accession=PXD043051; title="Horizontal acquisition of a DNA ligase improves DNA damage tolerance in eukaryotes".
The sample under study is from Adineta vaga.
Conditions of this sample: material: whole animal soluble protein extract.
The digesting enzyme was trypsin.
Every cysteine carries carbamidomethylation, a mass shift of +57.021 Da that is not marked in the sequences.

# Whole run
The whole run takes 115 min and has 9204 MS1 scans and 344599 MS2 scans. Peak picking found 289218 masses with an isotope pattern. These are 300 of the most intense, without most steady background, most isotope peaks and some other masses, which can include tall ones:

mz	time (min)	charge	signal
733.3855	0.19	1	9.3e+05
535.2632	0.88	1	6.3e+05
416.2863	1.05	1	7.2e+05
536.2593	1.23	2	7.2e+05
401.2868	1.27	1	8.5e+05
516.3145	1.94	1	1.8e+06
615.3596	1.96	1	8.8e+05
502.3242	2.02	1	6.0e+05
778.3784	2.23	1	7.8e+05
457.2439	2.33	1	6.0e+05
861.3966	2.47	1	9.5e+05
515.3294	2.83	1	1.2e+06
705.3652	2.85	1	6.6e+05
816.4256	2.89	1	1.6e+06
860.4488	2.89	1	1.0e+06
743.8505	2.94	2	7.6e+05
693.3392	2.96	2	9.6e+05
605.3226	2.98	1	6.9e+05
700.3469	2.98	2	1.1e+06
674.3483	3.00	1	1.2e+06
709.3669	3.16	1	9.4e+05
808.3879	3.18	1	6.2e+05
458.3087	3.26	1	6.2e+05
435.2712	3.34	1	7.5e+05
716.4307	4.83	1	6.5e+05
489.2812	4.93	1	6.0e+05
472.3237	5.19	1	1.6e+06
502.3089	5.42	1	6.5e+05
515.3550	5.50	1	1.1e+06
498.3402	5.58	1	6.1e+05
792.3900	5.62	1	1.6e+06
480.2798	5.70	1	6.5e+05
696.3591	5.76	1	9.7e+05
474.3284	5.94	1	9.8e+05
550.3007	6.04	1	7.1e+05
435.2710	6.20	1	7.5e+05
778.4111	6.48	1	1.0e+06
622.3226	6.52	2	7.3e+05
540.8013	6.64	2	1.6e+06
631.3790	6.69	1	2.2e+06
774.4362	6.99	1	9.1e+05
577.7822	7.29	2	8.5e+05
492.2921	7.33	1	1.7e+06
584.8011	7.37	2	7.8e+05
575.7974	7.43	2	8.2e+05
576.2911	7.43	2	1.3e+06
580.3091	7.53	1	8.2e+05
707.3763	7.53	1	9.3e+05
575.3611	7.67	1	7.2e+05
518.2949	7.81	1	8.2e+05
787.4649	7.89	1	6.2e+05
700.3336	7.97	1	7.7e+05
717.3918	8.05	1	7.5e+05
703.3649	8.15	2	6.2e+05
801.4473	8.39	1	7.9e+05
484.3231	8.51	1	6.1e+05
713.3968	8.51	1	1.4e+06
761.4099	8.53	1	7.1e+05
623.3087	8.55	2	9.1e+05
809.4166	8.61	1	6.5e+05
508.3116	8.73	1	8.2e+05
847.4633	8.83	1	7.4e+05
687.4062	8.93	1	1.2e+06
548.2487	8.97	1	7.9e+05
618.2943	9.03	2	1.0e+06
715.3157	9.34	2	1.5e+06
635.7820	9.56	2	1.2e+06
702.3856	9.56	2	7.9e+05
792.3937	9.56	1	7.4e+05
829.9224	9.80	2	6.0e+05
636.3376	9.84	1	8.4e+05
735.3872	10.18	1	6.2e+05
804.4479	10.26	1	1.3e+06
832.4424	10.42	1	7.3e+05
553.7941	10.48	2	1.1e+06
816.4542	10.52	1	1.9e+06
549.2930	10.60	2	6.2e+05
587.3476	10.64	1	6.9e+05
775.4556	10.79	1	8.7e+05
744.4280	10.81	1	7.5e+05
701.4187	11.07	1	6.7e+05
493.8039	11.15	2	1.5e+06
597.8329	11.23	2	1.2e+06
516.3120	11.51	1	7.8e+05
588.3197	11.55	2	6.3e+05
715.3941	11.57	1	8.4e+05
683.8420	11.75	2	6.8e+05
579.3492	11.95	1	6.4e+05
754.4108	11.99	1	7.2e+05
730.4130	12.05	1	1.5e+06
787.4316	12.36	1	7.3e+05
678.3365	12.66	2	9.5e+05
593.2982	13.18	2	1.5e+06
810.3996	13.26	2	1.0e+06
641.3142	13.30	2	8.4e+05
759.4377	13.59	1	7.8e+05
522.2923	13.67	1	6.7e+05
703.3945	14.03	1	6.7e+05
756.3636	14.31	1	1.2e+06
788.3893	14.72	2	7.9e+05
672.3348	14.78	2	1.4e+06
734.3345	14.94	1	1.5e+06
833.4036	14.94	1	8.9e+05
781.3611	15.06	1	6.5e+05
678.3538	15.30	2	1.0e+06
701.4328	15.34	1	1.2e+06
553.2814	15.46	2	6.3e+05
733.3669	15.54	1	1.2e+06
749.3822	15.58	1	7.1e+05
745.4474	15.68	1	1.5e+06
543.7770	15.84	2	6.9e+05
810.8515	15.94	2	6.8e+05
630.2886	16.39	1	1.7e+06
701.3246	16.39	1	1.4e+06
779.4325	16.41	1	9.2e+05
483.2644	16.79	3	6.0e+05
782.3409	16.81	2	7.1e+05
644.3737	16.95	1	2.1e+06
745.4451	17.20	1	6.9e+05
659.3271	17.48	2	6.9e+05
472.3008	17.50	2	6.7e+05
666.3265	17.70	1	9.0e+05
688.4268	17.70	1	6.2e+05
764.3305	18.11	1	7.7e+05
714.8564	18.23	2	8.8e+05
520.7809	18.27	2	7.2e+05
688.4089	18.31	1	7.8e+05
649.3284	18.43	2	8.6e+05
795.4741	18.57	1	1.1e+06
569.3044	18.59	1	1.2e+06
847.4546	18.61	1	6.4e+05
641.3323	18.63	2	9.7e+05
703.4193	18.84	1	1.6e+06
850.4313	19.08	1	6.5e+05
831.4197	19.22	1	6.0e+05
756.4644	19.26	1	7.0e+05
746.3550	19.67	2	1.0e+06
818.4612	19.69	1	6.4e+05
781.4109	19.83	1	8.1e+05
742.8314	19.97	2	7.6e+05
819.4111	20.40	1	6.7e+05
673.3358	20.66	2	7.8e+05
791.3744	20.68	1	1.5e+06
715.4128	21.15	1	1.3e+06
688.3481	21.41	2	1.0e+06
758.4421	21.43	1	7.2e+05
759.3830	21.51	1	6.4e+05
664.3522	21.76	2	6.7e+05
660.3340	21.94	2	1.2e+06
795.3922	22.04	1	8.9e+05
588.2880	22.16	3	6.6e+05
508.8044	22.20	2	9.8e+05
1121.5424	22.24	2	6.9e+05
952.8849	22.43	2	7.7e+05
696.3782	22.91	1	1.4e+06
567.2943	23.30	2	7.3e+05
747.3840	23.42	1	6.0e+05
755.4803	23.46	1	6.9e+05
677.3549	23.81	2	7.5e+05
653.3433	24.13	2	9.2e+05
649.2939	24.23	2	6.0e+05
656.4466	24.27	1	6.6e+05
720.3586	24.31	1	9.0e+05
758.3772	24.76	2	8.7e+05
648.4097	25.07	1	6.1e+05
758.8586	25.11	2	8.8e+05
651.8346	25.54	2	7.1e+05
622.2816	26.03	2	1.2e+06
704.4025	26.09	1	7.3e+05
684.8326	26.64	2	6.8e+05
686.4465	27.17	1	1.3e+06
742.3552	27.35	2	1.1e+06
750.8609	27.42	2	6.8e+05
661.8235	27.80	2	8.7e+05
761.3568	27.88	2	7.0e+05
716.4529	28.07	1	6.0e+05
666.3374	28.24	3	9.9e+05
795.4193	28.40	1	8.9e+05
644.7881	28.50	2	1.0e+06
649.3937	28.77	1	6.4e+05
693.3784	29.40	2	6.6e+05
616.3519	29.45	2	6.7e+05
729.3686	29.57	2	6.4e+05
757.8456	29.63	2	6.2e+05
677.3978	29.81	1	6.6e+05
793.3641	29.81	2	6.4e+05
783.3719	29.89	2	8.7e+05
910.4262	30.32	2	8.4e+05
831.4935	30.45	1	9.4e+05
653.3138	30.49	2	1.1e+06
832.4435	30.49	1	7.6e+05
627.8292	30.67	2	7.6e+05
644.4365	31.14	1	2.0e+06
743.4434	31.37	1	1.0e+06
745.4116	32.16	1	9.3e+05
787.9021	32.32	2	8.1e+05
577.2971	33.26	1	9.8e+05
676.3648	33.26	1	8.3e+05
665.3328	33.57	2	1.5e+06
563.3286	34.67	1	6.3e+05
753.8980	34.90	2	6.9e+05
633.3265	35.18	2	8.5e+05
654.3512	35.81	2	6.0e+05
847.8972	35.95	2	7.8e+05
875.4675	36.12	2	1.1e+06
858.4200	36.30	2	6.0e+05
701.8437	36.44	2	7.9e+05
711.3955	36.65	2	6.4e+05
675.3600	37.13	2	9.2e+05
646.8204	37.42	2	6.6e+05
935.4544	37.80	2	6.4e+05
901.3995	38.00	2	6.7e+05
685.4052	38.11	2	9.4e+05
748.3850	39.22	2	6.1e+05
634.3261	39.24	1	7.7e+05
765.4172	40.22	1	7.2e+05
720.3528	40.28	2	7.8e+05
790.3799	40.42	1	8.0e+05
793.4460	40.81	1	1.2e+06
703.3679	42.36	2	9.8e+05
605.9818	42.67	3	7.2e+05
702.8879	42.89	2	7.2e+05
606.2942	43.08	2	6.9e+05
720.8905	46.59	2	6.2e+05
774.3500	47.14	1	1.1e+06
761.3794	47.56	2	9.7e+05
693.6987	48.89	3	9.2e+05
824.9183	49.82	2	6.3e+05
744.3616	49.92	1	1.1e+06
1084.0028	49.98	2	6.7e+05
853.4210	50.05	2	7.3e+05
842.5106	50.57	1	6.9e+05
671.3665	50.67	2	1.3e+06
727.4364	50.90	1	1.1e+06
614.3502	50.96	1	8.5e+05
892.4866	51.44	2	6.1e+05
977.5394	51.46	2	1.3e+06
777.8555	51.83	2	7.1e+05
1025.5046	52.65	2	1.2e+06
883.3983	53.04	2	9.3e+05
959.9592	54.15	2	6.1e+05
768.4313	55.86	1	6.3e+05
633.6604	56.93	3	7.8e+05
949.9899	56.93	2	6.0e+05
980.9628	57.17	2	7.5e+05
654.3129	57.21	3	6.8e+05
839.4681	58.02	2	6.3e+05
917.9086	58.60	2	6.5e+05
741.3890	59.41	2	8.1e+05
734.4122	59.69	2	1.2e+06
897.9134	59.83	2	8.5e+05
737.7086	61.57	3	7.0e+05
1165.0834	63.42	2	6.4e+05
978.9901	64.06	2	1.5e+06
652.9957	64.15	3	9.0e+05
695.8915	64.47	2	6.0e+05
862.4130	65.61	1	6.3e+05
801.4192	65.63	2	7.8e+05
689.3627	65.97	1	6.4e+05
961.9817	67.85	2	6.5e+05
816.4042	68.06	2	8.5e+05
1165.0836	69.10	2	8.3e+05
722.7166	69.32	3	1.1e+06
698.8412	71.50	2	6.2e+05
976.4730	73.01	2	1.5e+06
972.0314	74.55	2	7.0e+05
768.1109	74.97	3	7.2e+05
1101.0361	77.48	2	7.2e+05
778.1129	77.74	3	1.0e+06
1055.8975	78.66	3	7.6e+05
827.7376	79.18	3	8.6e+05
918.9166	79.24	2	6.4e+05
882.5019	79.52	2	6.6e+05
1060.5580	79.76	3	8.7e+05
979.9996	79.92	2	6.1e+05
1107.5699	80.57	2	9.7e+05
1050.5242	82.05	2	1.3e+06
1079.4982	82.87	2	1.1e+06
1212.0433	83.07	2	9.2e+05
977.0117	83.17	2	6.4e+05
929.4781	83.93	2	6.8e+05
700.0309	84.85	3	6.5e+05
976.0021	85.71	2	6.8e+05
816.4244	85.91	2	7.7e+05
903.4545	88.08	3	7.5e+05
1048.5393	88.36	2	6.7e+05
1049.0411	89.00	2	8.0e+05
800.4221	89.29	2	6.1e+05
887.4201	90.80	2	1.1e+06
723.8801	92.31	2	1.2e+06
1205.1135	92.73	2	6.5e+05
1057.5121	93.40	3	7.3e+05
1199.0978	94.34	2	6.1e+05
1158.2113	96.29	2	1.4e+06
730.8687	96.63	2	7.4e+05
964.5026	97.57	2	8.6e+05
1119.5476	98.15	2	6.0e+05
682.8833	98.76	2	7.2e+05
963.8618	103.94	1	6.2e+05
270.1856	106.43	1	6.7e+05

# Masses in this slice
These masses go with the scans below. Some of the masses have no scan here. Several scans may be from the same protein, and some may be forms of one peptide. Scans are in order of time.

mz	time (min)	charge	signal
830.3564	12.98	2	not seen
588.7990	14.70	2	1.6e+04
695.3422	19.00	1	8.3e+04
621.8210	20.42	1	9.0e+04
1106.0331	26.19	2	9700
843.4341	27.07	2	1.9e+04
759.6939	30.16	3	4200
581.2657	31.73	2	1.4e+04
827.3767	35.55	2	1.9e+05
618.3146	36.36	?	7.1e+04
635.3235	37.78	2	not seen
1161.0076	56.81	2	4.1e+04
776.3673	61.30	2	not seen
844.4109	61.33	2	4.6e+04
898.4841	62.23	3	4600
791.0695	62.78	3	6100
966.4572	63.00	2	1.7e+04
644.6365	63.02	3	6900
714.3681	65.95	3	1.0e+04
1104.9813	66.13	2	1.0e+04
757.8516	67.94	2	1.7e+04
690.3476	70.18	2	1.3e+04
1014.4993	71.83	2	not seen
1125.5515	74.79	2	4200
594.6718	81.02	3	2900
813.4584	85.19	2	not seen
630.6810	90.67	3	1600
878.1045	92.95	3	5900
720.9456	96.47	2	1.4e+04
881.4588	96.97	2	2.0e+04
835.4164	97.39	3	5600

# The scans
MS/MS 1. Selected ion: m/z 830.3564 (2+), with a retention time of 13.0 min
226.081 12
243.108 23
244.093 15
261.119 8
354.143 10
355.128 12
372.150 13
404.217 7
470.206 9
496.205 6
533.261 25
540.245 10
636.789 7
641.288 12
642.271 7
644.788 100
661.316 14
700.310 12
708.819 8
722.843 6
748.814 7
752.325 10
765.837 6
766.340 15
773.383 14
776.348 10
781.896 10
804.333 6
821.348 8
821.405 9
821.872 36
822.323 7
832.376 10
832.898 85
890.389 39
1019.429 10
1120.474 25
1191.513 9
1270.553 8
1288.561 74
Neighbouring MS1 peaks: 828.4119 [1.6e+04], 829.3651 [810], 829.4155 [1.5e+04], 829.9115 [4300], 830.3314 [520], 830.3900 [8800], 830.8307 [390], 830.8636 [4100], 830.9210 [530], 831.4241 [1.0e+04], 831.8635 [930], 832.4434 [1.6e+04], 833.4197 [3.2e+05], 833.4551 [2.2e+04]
Labelled peaks: 540.25 (y4); 641.29 (y5 +T); 1019.43 (b8); 1120.47 (b9 +T); 470.21 (y8-H2O^2); 821.35 (precursor-H2O^2)
First choice: HECLYNTTTSDYR
Posterior probability: 0.30

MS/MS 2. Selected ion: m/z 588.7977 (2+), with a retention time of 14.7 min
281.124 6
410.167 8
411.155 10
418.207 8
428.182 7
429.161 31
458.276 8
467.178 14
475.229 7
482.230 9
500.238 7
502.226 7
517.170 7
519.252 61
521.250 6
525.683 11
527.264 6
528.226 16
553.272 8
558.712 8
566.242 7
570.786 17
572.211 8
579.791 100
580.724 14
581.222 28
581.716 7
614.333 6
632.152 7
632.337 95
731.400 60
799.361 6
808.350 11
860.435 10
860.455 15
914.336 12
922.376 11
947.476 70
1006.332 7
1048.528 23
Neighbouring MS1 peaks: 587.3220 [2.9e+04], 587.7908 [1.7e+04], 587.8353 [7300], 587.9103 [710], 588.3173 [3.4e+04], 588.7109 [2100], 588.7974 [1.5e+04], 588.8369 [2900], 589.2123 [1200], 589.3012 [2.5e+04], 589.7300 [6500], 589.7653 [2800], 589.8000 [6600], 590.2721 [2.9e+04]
Labelled peaks: 418.21 (y3 +QDR); 519.25 (y4 +T); 632.34 (y5 +L); 731.40 (y6 +V); 860.46 (y7 +E); 947.48 (y8 +S); 1048.53 (y9 +T); 502.23 (y4-NH3); 614.33 (y5-H2O); 428.18 (b4-H2O); 429.16 (b4-NH3); 528.23 (b5-NH3); 579.79 (precursor-H2O^2)
First choice: QTSEVLTQDR
Posterior probability: 0.99

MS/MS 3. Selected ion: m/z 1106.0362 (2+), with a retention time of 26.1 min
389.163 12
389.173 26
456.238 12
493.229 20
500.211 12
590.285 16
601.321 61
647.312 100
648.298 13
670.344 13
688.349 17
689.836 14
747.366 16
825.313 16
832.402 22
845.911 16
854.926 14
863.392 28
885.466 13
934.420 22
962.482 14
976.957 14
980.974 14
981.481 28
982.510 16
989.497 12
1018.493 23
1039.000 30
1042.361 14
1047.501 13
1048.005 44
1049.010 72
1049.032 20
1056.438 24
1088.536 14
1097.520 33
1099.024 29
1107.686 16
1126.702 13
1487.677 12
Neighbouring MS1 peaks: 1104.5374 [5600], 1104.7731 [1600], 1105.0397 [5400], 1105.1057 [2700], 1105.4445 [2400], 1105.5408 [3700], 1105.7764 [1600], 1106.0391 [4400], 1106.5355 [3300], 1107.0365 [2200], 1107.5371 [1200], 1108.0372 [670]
Labelled peaks: no ion series assigned
First choice: unidentified

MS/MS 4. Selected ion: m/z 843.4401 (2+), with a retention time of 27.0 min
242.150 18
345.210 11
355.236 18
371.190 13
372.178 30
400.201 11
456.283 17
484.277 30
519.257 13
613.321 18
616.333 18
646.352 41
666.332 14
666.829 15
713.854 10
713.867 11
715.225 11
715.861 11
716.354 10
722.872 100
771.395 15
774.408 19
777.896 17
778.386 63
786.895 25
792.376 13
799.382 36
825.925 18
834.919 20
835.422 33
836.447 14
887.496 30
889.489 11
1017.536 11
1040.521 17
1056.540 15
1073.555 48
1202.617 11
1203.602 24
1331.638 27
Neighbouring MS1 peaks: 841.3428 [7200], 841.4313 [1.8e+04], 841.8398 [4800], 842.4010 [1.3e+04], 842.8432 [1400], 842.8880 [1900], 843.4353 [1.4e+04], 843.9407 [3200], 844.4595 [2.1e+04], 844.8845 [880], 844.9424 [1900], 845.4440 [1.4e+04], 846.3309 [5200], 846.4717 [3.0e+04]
Labelled peaks: 646.35 (y5); 774.41 (y6 +Q); 887.50 (y7 +L); 1073.56 (y9 +GE); 1202.62 (y10 +E); 1331.64 (y11 +E); 666.33 (y11^2); 722.87 (y12^2 +L); 786.90 (y13^2 +Q); 242.15 (b2 +IQ); 355.24 (b3 +L); 484.28 (b4 +E); 613.32 (b5 +E); 799.38 (b7 +GE); 1040.52 (b9 +LQ); 1056.54 (y9-NH3); 713.87 (y12-H2O^2); 777.90 (y13-H2O^2); 778.39 (y13-NH3^2); 456.28 (a4); 834.92 (precursor-NH3^2); 371.19 (QLE internal); 372.18 (LEE internal); 666.83 (y11^2+i); 835.42 (precursor-NH3^2+i)
First choice: IQLEEGELQKENQK
Posterior probability: 0.99

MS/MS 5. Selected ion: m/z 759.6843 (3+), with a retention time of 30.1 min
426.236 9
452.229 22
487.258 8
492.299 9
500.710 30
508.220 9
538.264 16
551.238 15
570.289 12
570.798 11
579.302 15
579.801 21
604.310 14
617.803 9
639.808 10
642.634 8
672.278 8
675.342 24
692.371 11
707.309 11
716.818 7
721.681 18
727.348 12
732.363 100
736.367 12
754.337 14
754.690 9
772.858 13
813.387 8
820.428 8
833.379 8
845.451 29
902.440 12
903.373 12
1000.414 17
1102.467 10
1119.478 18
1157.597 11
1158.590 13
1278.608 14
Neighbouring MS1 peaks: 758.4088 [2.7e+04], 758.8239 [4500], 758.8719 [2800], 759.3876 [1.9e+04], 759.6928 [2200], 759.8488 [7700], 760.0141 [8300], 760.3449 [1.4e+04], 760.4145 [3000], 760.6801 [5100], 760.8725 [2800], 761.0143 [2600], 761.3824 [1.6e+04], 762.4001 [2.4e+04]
Labelled peaks: no ion series assigned
First choice: unidentified

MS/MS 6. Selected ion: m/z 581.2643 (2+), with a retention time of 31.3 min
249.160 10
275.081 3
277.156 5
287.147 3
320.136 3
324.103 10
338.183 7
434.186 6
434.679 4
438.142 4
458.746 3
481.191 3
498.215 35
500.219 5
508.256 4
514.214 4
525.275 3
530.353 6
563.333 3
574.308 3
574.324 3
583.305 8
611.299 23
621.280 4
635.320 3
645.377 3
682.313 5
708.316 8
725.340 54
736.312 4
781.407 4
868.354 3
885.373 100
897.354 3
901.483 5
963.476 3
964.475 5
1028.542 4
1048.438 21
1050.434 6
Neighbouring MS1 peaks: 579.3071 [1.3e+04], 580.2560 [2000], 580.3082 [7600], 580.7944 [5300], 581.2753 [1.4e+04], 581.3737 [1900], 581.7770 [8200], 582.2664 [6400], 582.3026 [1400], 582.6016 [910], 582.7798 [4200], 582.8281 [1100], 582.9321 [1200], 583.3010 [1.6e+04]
Labelled peaks: 338.18 (y2 +YR); 498.22 (y3 +C); 611.30 (y4 +I); 725.34 (y5 +N); 885.37 (y6 +C); 1048.44 (y7 +Y); 277.16 (b2 +LY); 481.19 (y3-NH3); 708.32 (y5-NH3); 868.35 (y6-NH3); 434.68 (y6-NH3^2); 249.16 (a2); 275.08 (CN internal); 324.10 (YC internal); 438.14 (YCN internal)
First choice: LYCNICYR
Posterior probability: 0.99

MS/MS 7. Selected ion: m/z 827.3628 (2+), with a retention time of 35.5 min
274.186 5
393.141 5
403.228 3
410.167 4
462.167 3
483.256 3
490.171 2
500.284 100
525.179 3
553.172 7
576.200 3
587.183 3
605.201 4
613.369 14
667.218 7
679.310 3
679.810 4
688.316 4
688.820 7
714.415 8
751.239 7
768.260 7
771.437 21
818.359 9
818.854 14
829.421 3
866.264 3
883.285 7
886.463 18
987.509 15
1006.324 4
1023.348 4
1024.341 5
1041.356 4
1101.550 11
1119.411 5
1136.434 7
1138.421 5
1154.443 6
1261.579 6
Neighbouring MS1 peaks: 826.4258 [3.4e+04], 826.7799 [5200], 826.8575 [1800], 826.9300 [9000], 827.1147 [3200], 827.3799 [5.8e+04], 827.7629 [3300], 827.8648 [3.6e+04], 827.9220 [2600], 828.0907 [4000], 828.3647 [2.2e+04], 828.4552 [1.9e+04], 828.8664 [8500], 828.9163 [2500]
Labelled peaks: 274.19 (y2 +VR); 403.23 (y3 +E); 500.28 (y4 +P); 613.37 (y5 +I); 714.42 (y6 +T); 771.44 (y7 +G); 886.46 (y8 +D); 987.51 (y9 +T); 1101.55 (y10 +N); 1261.58 (y11 +C); 688.32 (y12^2 +N); 393.14 (b3 +YDN); 553.17 (b4 +C); 667.22 (b5 +N); 768.26 (b6 +T); 883.29 (b7 +D); 1041.36 (b9 +GT); 1154.44 (b10 +I); 483.26 (y4-NH3); 679.31 (y12-H2O^2); 679.81 (y12-NH3^2); 751.24 (b6-NH3); 866.26 (b7-NH3); 1023.35 (b9-H2O); 1024.34 (b9-NH3); 1136.43 (b10-H2O); 525.18 (a4); 818.36 (precursor-H2O^2); 818.85 (precursor-NH3^2); 490.17 (NCNT internal); 688.82 (y12^2+i)
First choice: YDNCNTDGTIPEVR
Posterior probability: 0.99

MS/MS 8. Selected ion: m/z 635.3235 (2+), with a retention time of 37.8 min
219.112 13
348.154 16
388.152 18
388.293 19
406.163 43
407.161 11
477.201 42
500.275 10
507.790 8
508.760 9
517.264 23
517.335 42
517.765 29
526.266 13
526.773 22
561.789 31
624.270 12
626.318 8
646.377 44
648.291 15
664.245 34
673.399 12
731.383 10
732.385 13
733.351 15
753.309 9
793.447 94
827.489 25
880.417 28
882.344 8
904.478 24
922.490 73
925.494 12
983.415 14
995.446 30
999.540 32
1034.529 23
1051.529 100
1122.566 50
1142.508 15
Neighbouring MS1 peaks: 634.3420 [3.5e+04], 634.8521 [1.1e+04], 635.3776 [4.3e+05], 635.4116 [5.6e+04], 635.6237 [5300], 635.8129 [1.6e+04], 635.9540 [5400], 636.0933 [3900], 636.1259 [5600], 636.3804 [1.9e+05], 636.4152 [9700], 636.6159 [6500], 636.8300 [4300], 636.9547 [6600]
Labelled peaks: 388.29 (y3 +LKK); 517.34 (y4 +E); 646.38 (y5 +E); 793.45 (y6 +F); 922.49 (y7 +E); 1051.53 (y8 +E); 526.27 (y8^2); 1122.57 (y9 +A); 561.79 (y9^2); 219.11 (b2 +FA); 348.15 (b3 +E); 477.20 (b4 +E); 624.27 (b5 +F); 753.31 (b6 +E); 882.34 (b7 +E); 995.45 (b8 +L); 904.48 (y7-H2O); 517.26 (y8-H2O^2); 626.32 (precursor-H2O^2); 388.15 (EEF-H2O internal); 406.16 (EEF internal); 500.28 (EELK internal); 517.77 (y8-H2O^2+i)
First choice: FAEEFEELKK
Posterior probability: 0.99

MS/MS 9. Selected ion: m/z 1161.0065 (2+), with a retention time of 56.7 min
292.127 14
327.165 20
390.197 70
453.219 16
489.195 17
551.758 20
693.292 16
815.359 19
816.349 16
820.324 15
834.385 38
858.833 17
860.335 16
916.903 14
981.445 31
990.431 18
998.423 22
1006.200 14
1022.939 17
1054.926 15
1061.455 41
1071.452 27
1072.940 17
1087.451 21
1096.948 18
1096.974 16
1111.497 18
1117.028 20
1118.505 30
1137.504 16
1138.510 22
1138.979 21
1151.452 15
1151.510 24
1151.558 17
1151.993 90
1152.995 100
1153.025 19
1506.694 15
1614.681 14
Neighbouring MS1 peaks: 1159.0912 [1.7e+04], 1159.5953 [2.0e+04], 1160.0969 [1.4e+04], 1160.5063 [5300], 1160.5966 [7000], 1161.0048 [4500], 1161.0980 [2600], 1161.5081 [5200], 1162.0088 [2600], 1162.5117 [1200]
Labelled peaks: 390.20 (y3 +NEK); 834.39 (y7); 981.45 (y8 +F); 1118.51 (y9 +H); 1061.46 (y17^2); 327.17 (b3 +TPQ); 815.36 (b7); 1022.94 (b17^2); 1087.45 (b18^2 +E); 1071.45 (b9-NH3); 1151.51 (precursor-H2O^2); 1151.99 (precursor-NH3^2); 489.20 (MGWN internal)
First choice: TPQMGWNSWNHFGCNINEK via the M+1 peak
Posterior probability: 0.90

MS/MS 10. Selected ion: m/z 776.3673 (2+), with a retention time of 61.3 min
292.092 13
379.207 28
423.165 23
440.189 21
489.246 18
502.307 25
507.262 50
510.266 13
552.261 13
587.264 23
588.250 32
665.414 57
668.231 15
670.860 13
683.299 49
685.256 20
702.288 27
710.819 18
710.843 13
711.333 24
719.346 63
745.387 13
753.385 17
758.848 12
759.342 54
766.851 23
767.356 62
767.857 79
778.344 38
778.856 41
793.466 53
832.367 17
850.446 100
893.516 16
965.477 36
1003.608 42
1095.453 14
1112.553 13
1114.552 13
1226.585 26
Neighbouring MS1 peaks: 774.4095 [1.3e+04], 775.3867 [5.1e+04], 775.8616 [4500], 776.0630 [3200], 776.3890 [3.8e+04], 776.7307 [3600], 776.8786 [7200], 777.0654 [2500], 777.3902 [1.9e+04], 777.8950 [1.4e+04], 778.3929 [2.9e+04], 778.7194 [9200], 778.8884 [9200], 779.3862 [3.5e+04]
Labelled peaks: 379.21 (y3 +MTK); 507.26 (y4 +Q); 753.39 (y6 +FV); 850.45 (y7 +P); 965.48 (y8 +D); 1112.55 (y9 +F); 1226.59 (y10 +N); 719.35 (y12^2 +PN); 440.19 (b4); 587.26 (b5 +F); 702.29 (b6 +D); 489.25 (y4-H2O); 710.84 (y12-NH3^2); 423.17 (b4-NH3); 685.26 (b6-NH3); 767.36 (precursor-H2O^2); 767.86 (precursor-NH3^2)
First choice: NPNNFDPFVQMTK
Posterior probability: 0.99

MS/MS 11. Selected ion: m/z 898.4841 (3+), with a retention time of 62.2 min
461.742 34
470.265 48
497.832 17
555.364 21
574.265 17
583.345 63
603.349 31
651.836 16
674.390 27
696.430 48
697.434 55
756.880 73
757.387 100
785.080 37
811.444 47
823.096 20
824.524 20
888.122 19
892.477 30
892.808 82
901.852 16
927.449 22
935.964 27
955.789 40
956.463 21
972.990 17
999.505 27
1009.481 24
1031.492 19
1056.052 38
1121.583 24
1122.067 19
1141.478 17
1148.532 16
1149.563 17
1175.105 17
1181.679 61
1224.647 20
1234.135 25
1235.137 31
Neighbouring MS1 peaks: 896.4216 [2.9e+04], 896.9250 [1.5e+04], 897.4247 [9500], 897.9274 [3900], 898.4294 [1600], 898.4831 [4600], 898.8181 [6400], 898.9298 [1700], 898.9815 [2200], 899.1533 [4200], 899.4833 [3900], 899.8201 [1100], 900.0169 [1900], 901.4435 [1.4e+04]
Labelled peaks: no ion series assigned
First choice: unidentified

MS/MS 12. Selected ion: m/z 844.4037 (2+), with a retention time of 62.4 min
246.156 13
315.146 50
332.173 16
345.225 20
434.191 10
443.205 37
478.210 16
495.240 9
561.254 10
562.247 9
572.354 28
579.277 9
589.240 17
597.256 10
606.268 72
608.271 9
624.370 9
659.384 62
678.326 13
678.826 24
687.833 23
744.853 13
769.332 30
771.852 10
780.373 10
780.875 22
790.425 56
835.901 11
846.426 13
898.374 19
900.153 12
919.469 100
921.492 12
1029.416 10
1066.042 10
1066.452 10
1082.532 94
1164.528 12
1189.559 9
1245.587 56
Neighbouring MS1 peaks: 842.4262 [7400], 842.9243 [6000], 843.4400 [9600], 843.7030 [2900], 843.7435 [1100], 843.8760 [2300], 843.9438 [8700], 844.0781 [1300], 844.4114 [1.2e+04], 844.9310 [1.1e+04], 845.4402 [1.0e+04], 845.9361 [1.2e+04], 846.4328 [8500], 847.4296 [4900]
Labelled peaks: 246.16 (y2 +AR); 345.23 (y3 +V); 572.35 (y5 +QV); 659.38 (y6 +S); 790.43 (y7 +M); 919.47 (y8 +E); 1082.53 (y9 +Y); 1245.59 (y10 +Y); 780.37 (y12^2 +WQ); 315.15 (b3 +GAW); 443.21 (b4 +Q); 606.27 (b5 +Y); 769.33 (b6 +Y); 898.37 (b7 +E); 1029.42 (b8 +M); 678.33 (y11-H2O^2); 771.85 (y12-NH3^2); 589.24 (b5-NH3); 478.21 (WQY internal)
First choice: GAWQYYEMSQVVAR
Posterior probability: 0.99

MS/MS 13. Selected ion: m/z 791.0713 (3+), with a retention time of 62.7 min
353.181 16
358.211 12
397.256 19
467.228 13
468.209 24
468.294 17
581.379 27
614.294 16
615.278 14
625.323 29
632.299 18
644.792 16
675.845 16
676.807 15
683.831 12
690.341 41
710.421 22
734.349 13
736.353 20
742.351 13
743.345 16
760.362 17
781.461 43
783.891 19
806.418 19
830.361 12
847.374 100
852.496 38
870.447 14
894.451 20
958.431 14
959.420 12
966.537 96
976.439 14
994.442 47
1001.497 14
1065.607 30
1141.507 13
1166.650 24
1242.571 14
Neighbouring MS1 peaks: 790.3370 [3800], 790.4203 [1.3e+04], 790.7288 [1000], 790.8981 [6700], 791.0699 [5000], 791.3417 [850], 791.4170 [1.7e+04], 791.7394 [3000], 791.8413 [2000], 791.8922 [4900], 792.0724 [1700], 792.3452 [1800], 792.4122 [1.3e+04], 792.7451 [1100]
Labelled peaks: 397.26 (y3 +HLK); 468.29 (y4 +A); 581.38 (y5 +L); 710.42 (y6 +E); 781.46 (y7 +A); 852.50 (y8 +A); 966.54 (y9 +N); 1001.50 (y18^2); 783.89 (y15-NH3^2); 353.18 (b3-NH3)
First choice: QQLE(me)FQSE(me)TQTGNAAELAHLK
Posterior probability: 0.35

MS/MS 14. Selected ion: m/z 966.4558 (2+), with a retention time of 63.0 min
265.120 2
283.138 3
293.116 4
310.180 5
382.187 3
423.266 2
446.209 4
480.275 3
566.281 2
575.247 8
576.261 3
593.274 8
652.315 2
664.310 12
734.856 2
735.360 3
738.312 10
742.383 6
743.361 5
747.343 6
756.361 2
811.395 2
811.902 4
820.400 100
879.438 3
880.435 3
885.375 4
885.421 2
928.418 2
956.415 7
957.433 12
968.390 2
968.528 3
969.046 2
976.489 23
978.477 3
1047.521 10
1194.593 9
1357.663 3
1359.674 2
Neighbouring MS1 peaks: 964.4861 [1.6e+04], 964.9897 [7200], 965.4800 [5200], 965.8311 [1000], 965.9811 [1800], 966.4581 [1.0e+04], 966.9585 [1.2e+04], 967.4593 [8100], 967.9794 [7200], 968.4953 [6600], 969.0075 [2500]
Labelled peaks: 310.18 (y2 +YK); 423.27 (y3 +I); 480.28 (y4 +G); 742.38 (y6 +FD); 879.44 (y7 +H); 976.49 (y8 +P); 1047.52 (y9 +A); 1194.59 (y10 +F); 1357.66 (y11 +Y); 743.36 (y12^2 +Q); 820.40 (y14^2 +PG); 293.12 (b2 +YE); 575.25 (b5 +PGQ); 738.31 (b6 +Y); 885.38 (b7 +F); 956.42 (b8 +A); 734.86 (y12-NH3^2); 811.40 (y14-H2O^2); 265.12 (a2); 928.42 (a8); 957.43 (precursor-H2O^2); 283.14 (PGQ internal); 382.19 (PHF internal); 593.27 (PGQYF internal); 664.31 (PGQYFA internal); 735.36 (y12-NH3^2+i); 811.90 (y14-H2O^2+i); 880.44 (y7+i)
First choice: YEPGQYFAPHFDGIYK
Posterior probability: 0.99

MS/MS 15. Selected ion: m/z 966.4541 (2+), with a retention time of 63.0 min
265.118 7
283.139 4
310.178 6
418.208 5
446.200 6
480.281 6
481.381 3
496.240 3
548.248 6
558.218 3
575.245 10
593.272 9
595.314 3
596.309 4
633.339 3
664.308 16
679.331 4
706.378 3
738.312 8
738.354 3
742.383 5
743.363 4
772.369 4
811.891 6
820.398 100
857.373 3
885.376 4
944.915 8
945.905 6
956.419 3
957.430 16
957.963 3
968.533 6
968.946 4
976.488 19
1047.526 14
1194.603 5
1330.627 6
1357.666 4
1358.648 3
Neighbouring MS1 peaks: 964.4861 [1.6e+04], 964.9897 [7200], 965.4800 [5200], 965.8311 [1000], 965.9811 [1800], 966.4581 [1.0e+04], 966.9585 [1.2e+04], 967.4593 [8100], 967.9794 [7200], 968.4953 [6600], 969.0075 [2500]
Same precursor as scan 14 and at about the same time. Recurring here: that scan's y4, y6, y8, y9, y10, y11, y12^2 and y14^2.
Labelled peaks: 310.18 (y2 +YK); 480.28 (y4 +GI); 595.31 (y5 +D); 742.38 (y6 +F); 976.49 (y8 +PH); 1047.53 (y9 +A); 1194.60 (y10 +F); 1357.67 (y11 +Y); 679.33 (y11^2); 743.36 (y12^2 +Q); 820.40 (y14^2 +PG); 575.25 (b5); 738.31 (b6 +Y); 885.38 (b7 +F); 956.42 (b8 +A); 811.89 (y14-NH3^2); 558.22 (b5-NH3); 265.12 (a2); 957.43 (precursor-H2O^2); 283.14 (PGQ internal); 593.27 (PGQYF internal); 664.31 (PGQYFA internal)
First choice: YEPGQYFAPHFDGIYK
Posterior probability: 0.99

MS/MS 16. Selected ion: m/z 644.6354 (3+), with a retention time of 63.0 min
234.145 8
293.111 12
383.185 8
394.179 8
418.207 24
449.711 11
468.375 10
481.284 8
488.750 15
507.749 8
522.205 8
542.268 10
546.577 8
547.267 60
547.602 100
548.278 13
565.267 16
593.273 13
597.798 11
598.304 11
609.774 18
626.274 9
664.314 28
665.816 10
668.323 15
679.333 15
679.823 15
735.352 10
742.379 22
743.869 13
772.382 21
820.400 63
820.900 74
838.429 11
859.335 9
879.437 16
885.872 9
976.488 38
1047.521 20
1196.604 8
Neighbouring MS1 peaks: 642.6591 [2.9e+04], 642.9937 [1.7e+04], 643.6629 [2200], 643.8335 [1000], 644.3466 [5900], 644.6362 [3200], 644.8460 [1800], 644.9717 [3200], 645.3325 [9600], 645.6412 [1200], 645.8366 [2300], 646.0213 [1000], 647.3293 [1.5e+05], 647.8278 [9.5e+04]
The same neutral mass as scan 15, at another charge and at about the same time. The peaks in common include that scan's y6, y8, y9, y11^2 and y14^2.
Labelled peaks: 742.38 (y6); 879.44 (y7 +H); 976.49 (y8 +P); 488.75 (y8^2); 1047.52 (y9 +A); 597.80 (y10^2 +F); 679.33 (y11^2 +Y); 820.40 (y14^2 +PGQ); 547.27 (y14^3); 293.11 (b2 +YE); 593.27 (PGQYF internal); 664.31 (PGQYFA internal); 547.60 (y14^3+i); 598.30 (y10^2+i); 820.90 (y14^2+i)
First choice: YEPGQYFAPHFDGIYK
Posterior probability: 0.90

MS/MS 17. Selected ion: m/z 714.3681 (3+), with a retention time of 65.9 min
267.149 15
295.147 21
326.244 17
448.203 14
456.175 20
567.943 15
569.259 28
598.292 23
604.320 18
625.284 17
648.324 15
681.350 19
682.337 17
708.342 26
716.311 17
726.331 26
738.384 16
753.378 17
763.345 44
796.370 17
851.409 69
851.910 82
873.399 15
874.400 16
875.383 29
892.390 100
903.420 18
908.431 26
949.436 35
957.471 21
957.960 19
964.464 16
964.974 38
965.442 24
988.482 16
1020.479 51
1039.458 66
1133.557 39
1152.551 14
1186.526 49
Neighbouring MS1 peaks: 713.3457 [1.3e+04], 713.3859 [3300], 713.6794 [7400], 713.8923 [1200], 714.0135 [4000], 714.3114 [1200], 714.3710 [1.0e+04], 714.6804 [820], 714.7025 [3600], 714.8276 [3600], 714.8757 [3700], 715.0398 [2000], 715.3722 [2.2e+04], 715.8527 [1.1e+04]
Labelled peaks: no ion series assigned
First choice: not identified

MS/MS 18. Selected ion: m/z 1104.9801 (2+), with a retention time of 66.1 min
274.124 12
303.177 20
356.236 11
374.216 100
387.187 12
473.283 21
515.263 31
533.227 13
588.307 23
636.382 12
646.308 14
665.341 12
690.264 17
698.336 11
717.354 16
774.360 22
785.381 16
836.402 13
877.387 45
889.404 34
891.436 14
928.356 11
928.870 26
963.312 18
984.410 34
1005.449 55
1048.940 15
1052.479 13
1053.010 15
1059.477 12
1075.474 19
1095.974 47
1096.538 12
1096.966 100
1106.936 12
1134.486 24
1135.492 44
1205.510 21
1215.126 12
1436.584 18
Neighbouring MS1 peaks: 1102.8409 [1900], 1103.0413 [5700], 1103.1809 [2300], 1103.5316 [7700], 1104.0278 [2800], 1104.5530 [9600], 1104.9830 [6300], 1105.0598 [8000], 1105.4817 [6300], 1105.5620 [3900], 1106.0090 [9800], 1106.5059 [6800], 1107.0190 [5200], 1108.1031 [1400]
Labelled peaks: 303.18 (y2 +QR); 374.22 (y3 +A); 473.28 (y4 +V); 588.31 (y5 +D); 717.35 (y6 +E); 877.39 (y7 +C); 1005.45 (y8 +Q); 1134.49 (y9 +E); 984.41 (y15^2); 515.26 (b4); 646.31 (b5 +M); 774.36 (b6 +Q); 889.40 (b7 +D); 1075.47 (b8 +W); 1095.97 (precursor-H2O^2); 274.12 (LC internal)
First choice: LQLCMQDWEQCEDVAQR
Posterior probability: 0.99

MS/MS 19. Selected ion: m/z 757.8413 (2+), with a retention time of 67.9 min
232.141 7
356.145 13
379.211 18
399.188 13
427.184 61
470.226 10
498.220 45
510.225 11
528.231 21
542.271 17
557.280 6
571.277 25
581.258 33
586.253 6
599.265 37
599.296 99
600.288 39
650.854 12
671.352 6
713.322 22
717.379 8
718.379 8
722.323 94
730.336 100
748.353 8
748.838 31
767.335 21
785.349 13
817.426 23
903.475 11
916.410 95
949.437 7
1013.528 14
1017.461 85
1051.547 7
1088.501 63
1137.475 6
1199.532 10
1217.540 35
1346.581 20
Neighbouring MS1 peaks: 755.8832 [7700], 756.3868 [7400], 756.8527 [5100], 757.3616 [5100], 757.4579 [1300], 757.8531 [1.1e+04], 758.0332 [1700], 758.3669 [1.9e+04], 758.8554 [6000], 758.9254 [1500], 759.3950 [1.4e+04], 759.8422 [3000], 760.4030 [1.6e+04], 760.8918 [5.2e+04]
Labelled peaks: 232.14 (y2 +GR); 379.21 (y3 +F); 542.27 (y4 +Y); 599.30 (y5 +G); 730.34 (y6 +M); 916.41 (y7 +W); 1017.46 (y8 +T); 1088.50 (y9 +A); 1217.54 (y10 +E); 1346.58 (y11 +E); 722.32 (y12^2 +P); 427.18 (b4); 498.22 (b5 +A); 599.27 (b6 +T); 785.35 (b7 +W); 1199.53 (y10-H2O); 581.26 (b6-H2O); 767.34 (b7-H2O); 399.19 (a4); 470.23 (a5); 748.84 (precursor-H2O^2); 356.15 (PEE internal); 528.23 (PEEAT internal)
First choice: APEEATWMGYFGR
Posterior probability: 0.99

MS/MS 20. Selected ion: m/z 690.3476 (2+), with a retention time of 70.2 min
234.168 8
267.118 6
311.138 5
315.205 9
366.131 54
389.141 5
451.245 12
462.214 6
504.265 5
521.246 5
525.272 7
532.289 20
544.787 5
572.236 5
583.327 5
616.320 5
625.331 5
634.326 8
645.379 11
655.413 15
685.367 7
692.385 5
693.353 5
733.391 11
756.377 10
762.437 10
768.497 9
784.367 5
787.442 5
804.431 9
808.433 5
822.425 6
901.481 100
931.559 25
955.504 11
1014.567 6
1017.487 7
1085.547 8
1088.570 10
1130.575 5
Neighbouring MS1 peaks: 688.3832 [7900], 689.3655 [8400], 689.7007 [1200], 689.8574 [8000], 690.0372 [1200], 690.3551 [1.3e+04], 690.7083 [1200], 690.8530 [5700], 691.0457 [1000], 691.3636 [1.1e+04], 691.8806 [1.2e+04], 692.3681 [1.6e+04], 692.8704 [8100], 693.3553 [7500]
Labelled peaks: 521.25 (y4); 634.33 (y5 +L); 733.39 (y6 +V); 804.43 (y7 +A); 901.48 (y8 +P); 451.25 (y8^2); 1014.57 (y9 +L); 366.13 (b3 +SDY); 616.32 (y5-H2O)
First choice: SDYLPAVLENMK
Posterior probability: 0.99

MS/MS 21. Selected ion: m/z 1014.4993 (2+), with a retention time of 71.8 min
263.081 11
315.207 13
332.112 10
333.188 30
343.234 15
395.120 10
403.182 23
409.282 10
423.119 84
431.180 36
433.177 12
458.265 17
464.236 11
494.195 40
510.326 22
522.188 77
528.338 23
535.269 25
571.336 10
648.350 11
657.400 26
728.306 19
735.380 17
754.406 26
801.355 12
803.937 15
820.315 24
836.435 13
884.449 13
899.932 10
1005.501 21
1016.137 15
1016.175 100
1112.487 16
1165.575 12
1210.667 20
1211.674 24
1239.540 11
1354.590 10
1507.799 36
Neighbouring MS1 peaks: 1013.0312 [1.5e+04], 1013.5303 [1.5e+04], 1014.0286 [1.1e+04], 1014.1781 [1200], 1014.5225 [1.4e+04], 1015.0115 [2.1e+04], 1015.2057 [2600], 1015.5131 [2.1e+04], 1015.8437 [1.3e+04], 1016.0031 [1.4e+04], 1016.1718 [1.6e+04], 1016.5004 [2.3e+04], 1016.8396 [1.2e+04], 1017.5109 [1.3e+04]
Labelled peaks: 333.19 (y3 +GTR); 464.24 (y4 +M); 535.27 (y5 +A); 648.35 (y6 +L); 735.38 (y7 +S); 836.44 (y8 +T); 1239.54 (y11 +QDC); 801.36 (y14^2 +TFN); 528.34 (b5); 409.28 (b4-H2O); 510.33 (b5-H2O); 657.40 (b6-H2O); 1005.50 (precursor-H2O^2)
First choice: VLTLTFNQDCTSLAMGTR
Posterior probability: 0.99

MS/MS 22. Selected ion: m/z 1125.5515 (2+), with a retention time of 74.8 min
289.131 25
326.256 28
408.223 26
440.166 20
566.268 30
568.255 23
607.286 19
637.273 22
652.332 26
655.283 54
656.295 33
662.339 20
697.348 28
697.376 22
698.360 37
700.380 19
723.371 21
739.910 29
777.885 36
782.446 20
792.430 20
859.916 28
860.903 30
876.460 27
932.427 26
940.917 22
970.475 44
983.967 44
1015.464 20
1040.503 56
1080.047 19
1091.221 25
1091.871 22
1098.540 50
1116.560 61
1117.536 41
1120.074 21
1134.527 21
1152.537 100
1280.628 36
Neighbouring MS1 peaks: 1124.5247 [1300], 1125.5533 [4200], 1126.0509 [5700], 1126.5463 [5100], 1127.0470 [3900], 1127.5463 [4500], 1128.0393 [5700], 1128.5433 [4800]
Labelled peaks: 408.22 (y3 +FNK); 568.26 (y4 +C); 655.28 (y5 +S); 1152.54 (y10); 1280.63 (y11 +K); 983.97 (y16^2); 1040.50 (y17^2 +L); 697.35 (b6); 970.48 (b8 +LC); 637.27 (y5-H2O); 1134.53 (y10-H2O); 792.43 (b7-H2O); 1116.56 (precursor-H2O^2); 289.13 (CK internal)
First choice: GLLSYYLCKPSEALSCFNK
Posterior probability: 0.90

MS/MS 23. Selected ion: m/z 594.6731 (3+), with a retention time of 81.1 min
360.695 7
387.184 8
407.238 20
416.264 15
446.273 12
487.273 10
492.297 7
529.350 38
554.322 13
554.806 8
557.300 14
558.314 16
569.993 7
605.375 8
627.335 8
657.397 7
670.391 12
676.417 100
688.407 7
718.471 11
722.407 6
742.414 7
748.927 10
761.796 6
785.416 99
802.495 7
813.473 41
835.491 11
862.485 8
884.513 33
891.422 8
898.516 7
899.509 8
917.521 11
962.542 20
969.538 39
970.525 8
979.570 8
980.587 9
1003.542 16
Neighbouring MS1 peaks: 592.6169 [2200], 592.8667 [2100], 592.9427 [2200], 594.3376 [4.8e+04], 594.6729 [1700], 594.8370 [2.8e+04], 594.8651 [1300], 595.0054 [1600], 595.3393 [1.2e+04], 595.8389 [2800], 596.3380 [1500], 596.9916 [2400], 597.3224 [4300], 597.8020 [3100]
Labelled peaks: 416.26 (y3 +LQR); 529.35 (y4 +I); 676.42 (y5 +F); 813.47 (y6 +H); 407.24 (y6^2); 884.51 (y7 +A); 557.30 (b5); 670.39 (b6 +I); 785.42 (b7 +D); 898.52 (b8 +I); 969.54 (b9 +A); 627.34 (b11^2 +HF)
First choice: RLTDAIDIAHFILQR
Posterior probability: 0.99

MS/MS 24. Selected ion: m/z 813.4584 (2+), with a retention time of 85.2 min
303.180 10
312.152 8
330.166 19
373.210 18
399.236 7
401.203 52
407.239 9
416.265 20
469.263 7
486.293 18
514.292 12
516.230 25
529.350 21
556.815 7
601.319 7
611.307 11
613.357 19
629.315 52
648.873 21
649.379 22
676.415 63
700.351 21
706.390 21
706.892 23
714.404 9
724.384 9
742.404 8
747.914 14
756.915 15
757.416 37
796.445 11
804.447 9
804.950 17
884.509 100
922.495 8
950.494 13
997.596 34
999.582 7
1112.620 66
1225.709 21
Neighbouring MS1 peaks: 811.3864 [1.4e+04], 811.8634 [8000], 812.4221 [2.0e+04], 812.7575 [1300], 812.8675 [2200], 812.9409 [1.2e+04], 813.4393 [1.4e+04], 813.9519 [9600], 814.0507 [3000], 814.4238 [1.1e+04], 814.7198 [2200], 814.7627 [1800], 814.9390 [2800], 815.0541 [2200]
Compared with scan 23, this peptide measures about 156.10 Da lighter. The peaks in common include scan 23's y3, y4, y5 and y7. Shifted by that mass: scan 23's b5 to 401.20 (b4 here), b6 to 514.29 (b5 here), b7 to 629.32 (b6 here), b8 to 742.40 (b7 here).
Labelled peaks: 303.18 (y2 +QR); 416.27 (y3 +L); 529.35 (y4 +I); 676.42 (y5 +F); 884.51 (y7 +AH); 997.60 (y8 +I); 1112.62 (y9 +D); 556.82 (y9^2); 1225.71 (y10 +I); 613.36 (y10^2); 648.87 (y11^2 +A); 706.39 (y12^2 +D); 756.92 (y13^2 +T); 330.17 (b3 +LTD); 401.20 (b4 +A); 514.29 (b5 +I); 629.32 (b6 +D); 742.40 (b7 +I); 950.49 (b9 +AH); 399.24 (y3-NH3); 796.45 (y6-NH3); 747.91 (y13-H2O^2); 312.15 (b3-H2O); 611.31 (b6-H2O); 724.38 (b7-H2O); 373.21 (a4); 486.29 (a5); 601.32 (a6); 714.40 (a7); 922.50 (a9); 804.45 (precursor-H2O^2); 804.95 (precursor-NH3^2); 649.38 (y11^2+i); 706.89 (y12^2+i)
First choice: LTDAIDIAHFILQR
Posterior probability: 0.99

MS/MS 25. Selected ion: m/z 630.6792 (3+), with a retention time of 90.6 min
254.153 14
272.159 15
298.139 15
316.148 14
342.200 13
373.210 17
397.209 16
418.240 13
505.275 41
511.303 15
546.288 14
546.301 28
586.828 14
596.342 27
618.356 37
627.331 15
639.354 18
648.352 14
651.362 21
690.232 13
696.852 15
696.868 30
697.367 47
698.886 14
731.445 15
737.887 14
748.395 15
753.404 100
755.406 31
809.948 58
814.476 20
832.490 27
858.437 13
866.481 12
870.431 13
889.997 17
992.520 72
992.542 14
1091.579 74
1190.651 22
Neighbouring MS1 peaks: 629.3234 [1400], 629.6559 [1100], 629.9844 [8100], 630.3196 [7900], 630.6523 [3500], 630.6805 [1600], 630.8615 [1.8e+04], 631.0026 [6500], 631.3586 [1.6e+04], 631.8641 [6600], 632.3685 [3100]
Labelled peaks: 418.24 (y3 +DRK); 505.28 (y4 +S); 618.36 (y5 +L); 731.45 (y6 +L); 832.49 (y7 +T); 992.52 (y8 +C); 1091.58 (y9 +V); 546.30 (y9^2); 1190.65 (y10 +V); 639.35 (y11^2 +S); 696.87 (y12^2 +D); 753.40 (y13^2 +I); 809.95 (y14^2 +L); 866.48 (y15^2 +L); 272.16 (b3 +GTL); 814.48 (y7-H2O); 586.83 (y10-H2O^2); 254.15 (b3-H2O); 298.14 (IDS-H2O internal); 316.15 (IDS internal); 342.20 (LID internal); 697.37 (y12^2+i)
First choice: GTLLIDSVVCTLLSDRK
Posterior probability: 0.90

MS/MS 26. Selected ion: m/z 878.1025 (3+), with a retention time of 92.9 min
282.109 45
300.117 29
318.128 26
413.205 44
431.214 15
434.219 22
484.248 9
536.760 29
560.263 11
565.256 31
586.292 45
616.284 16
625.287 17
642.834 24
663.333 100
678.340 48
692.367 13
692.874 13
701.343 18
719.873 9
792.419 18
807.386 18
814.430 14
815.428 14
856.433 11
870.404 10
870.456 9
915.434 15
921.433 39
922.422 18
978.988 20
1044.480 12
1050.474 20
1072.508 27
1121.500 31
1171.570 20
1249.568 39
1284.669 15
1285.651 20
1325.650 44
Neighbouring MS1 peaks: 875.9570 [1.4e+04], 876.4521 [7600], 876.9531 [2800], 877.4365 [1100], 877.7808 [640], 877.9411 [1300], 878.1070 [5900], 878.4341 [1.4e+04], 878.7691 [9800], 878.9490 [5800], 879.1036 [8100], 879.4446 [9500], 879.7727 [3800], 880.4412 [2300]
Labelled peaks: 434.22 (y3 +CVR); 565.26 (y4 +M); 678.34 (y5 +L); 807.39 (y6 +E); 921.43 (y7 +N); 1050.47 (y8 +E); 1121.50 (y9 +A); 1249.57 (y10 +Q); 625.29 (y10^2); 701.34 (b6); 814.43 (b7 +I); 1072.51 (b9 +EE); 536.76 (b9^2); 1171.57 (b10 +V); 586.29 (b10^2); 1284.67 (b11 +I); 642.83 (b11^2); 692.37 (b12^2 +V); 856.43 (b15^2 +QAE); 616.28 (y10-H2O^2); 692.87 (b12^2+i); 815.43 (b7+i)
First choice: KINCGQIEEVIVQAENELMCVR
Posterior probability: 0.99

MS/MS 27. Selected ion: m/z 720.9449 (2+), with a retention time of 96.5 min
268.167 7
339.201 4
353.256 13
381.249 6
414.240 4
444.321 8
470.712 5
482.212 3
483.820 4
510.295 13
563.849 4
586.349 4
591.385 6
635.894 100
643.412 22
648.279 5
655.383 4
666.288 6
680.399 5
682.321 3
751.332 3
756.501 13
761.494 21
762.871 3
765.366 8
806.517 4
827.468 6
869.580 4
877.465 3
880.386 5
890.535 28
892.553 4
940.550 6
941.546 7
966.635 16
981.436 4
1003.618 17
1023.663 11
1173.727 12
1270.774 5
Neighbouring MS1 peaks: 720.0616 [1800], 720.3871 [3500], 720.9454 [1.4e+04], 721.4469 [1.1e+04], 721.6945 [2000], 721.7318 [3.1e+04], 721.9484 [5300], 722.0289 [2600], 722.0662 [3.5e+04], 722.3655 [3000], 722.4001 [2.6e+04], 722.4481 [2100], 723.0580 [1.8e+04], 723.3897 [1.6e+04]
Labelled peaks: 444.32 (y4); 591.39 (y5 +F); 761.49 (y7 +GL); 381.25 (y7^2); 890.54 (y8 +E); 1003.62 (y9 +L); 1173.73 (y11 +GL); 1270.77 (y12 +P); 635.89 (y12^2); 268.17 (b3 +AVP); 680.40 (b7); 510.30 (PGLLE internal)
First choice: AVPGLLEGLFLLAK
Posterior probability: 0.99

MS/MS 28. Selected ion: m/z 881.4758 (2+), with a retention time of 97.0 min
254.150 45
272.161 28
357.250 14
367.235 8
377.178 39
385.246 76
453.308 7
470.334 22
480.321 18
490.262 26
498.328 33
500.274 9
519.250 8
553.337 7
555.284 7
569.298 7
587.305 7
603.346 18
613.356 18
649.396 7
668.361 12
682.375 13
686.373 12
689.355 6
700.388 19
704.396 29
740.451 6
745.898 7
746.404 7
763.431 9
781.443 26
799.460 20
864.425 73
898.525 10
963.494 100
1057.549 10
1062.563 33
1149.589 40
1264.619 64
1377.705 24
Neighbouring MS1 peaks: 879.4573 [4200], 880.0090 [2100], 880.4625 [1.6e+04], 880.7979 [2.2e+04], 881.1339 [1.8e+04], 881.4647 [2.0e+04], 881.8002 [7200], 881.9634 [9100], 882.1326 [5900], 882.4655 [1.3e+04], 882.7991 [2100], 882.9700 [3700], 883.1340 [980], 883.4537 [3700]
Compared with scan 25, this peptide measures about 128.08 Da lighter. Recurring here: scan 25's b3. Moved by the same mass, divided by the ion's charge: scan 25's y7 to 704.40 (y6 here), y8 to 864.43 (y7 here), y9 to 963.49 (y8 here), y10 to 1062.56 (y9 here), y13^2 to 689.36 (y12^2 here).
Labelled peaks: 377.18 (y3 +SDR); 490.26 (y4 +L); 603.35 (y5 +L); 704.40 (y6 +T); 864.43 (y7 +C); 963.49 (y8 +V); 1062.56 (y9 +V); 1149.59 (y10 +S); 1264.62 (y11 +D); 1377.71 (y12 +I); 689.36 (y12^2); 745.90 (y13^2 +L); 272.16 (b3 +GTL); 385.25 (b4 +L); 498.33 (b5 +I); 613.36 (b6 +D); 700.39 (b7 +S); 799.46 (b8 +V); 898.53 (b9 +V); 254.15 (b3-H2O); 367.24 (b4-H2O); 480.32 (b5-H2O); 682.38 (b7-H2O); 781.44 (b8-H2O); 357.25 (a4); 470.33 (a5); 746.40 (y13^2+i)
First choice: GTLLIDSVVCTLLSDR
Posterior probability: 0.99

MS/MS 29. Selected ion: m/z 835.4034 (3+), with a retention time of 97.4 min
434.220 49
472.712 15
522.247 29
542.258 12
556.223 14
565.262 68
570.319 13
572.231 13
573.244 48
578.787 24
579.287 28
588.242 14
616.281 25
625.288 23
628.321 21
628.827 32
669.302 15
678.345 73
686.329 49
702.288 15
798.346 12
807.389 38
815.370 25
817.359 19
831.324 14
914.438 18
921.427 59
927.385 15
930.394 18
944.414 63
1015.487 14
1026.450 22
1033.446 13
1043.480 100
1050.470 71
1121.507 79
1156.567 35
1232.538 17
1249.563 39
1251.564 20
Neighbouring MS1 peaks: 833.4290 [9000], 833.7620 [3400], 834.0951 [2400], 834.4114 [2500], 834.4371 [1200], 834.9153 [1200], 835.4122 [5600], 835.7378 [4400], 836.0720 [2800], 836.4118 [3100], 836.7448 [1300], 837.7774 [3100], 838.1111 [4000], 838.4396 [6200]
Relative to scan 26, this peptide measures about 128.10 Da lighter. Shared peaks include scan 26's y4, y5, y6, y7, y8, y9, y10 and y10^2. Moved by the same mass: scan 26's b6 to 573.24 (b5 here), b7 to 686.33 (b6 here), b9 to 944.41 (b8 here), b10 to 1043.48 (b9 here), b11 to 1156.57 (b10 here).
Labelled peaks: 434.22 (y3 +CVR); 565.26 (y4 +M); 678.35 (y5 +L); 807.39 (y6 +E); 921.43 (y7 +N); 1050.47 (y8 +E); 1121.51 (y9 +A); 1249.56 (y10 +Q); 625.29 (y10^2); 573.24 (b5); 686.33 (b6 +I); 815.37 (b7 +E); 944.41 (b8 +E); 1043.48 (b9 +V); 1156.57 (b10 +I); 1033.45 (y8-NH3); 1232.54 (y10-NH3); 616.28 (y10-H2O^2); 556.22 (b5-NH3); 669.30 (b6-NH3); 798.35 (b7-NH3); 927.39 (b8-NH3); 1026.45 (b9-NH3); 1015.49 (a9)
First choice: INCGQIEEVIVQAENELMCVR
Posterior probability: 0.99

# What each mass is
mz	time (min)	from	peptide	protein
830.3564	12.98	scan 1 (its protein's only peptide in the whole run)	HECLYNTTTSDYR (only a guess)	a variant or close relative of Uncharacterized protein (A0A819P954), if the peptide is right (rests on one peptide)
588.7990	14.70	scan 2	QTSEVLTQDR	WD repeat domain phosphoinositide-interacting protein 2 (A0A815DE46)
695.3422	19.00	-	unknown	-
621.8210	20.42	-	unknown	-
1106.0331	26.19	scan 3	unknown	-
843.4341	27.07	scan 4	IQLEEGELQKENQK	Tetratricopeptide repeat protein 21B (A0A813Q159)
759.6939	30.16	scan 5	unknown	-
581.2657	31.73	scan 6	LYCNICYR	Tetratricopeptide repeat protein 21B (A0A813Q159)
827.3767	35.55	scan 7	YDNCNTDGTIPEVR	Alpha-galactosidase (A0A814K2M1)
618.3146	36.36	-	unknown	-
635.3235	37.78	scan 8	FAEEFEELKK	Choline/ethanolamine kinase (A0A815NJB1)
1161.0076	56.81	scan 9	TPQMGWNSWNHFGCNINEK via the M+1 peak	Alpha-galactosidase (A0A814I9X3)
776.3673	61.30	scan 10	NPNNFDPFVQMTK	Tetratricopeptide repeat protein 21B (A0A813Q159)
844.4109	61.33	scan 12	GAWQYYEMSQVVAR	Tetratricopeptide repeat protein 21B (A0A813Q159)
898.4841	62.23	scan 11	unknown	-
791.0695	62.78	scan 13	QQLE(me)FQSE(me)TQTGNAAELAHLK (only a guess)	Tetratricopeptide repeat protein 21B (A0A813Q159), if the peptide is right
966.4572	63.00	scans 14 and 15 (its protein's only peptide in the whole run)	YEPGQYFAPHFDGIYK	Fe2OG dioxygenase domain-containing protein (A0A815PD13) (rests on one peptide)
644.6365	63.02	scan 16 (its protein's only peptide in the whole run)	YEPGQYFAPHFDGIYK	Fe2OG dioxygenase domain-containing protein (A0A815PD13) (rests on one peptide)
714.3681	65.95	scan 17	unknown	-
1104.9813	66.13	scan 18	LQLCMQDWEQCEDVAQR	Tetratricopeptide repeat protein 21B (A0A813Q159)
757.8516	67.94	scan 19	APEEATWMGYFGR	WD repeat domain phosphoinositide-interacting protein 2 (A0A815DE46)
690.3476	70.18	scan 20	SDYLPAVLENMK	Tetratricopeptide repeat protein 21B (A0A813Q159)
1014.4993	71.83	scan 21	VLTLTFNQDCTSLAMGTR	WD repeat domain phosphoinositide-interacting protein 2 (A0A815DE46)
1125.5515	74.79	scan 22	GLLSYYLCKPSEALSCFNK	a variant or close relative of Tetratricopeptide repeat protein 21B (A0A813Q159)
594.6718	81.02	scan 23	RLTDAIDIAHFILQR	Tetratricopeptide repeat protein 21B (A0A813Q159)
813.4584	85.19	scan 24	LTDAIDIAHFILQR	Tetratricopeptide repeat protein 21B (A0A813Q159)
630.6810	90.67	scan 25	GTLLIDSVVCTLLSDRK	Choline/ethanolamine kinase (A0A815NJB1)
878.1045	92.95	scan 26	KINCGQIEEVIVQAENELMCVR	NADH dehydrogenase [ubiquinone] 1 alpha subcomplex subunit 5 (A0A813N5C5)
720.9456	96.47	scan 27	AVPGLLEGLFLLAK	Tetratricopeptide repeat protein 21B (A0A813Q159)
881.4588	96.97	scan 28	GTLLIDSVVCTLLSDR	Choline/ethanolamine kinase (A0A815NJB1)
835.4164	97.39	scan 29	INCGQIEEVIVQAENELMCVR	NADH dehydrogenase [ubiquinone] 1 alpha subcomplex subunit 5 (A0A813N5C5)

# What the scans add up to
- Scans 2, 19 and 21: 3 peptides of WD repeat domain phosphoinositide-interacting protein 2 (XAT740_LOCUS28552, A0A815DE46, Adineta ricciae). These scans cover residues 35-52, 305-317 and 329-338 of its 484 residues.
- Scans 4, 6, 10, 12, 18, 20, 22, 23, 24 and 27: 10 peptides of Tetratricopeptide repeat protein 21B (EDS130_LOCUS2745, A0A813Q159, Adineta ricciae) or of its close relatives. Scan 13 may belong here too.
- Scans 8, 25 and 28: 3 peptides of Choline/ethanolamine kinase (XAT740_LOCUS36014, A0A815NJB1, Adineta ricciae). These scans cover residues 104-120 and 214-223 of its 426 residues.
- Scans 26 and 29: 2 peptides of NADH dehydrogenase [ubiquinone] 1 alpha subcomplex subunit 5 (EDS130_LOCUS1251, A0A813N5C5, Adineta ricciae). These scans cover residues 72-93 of its 118 residues.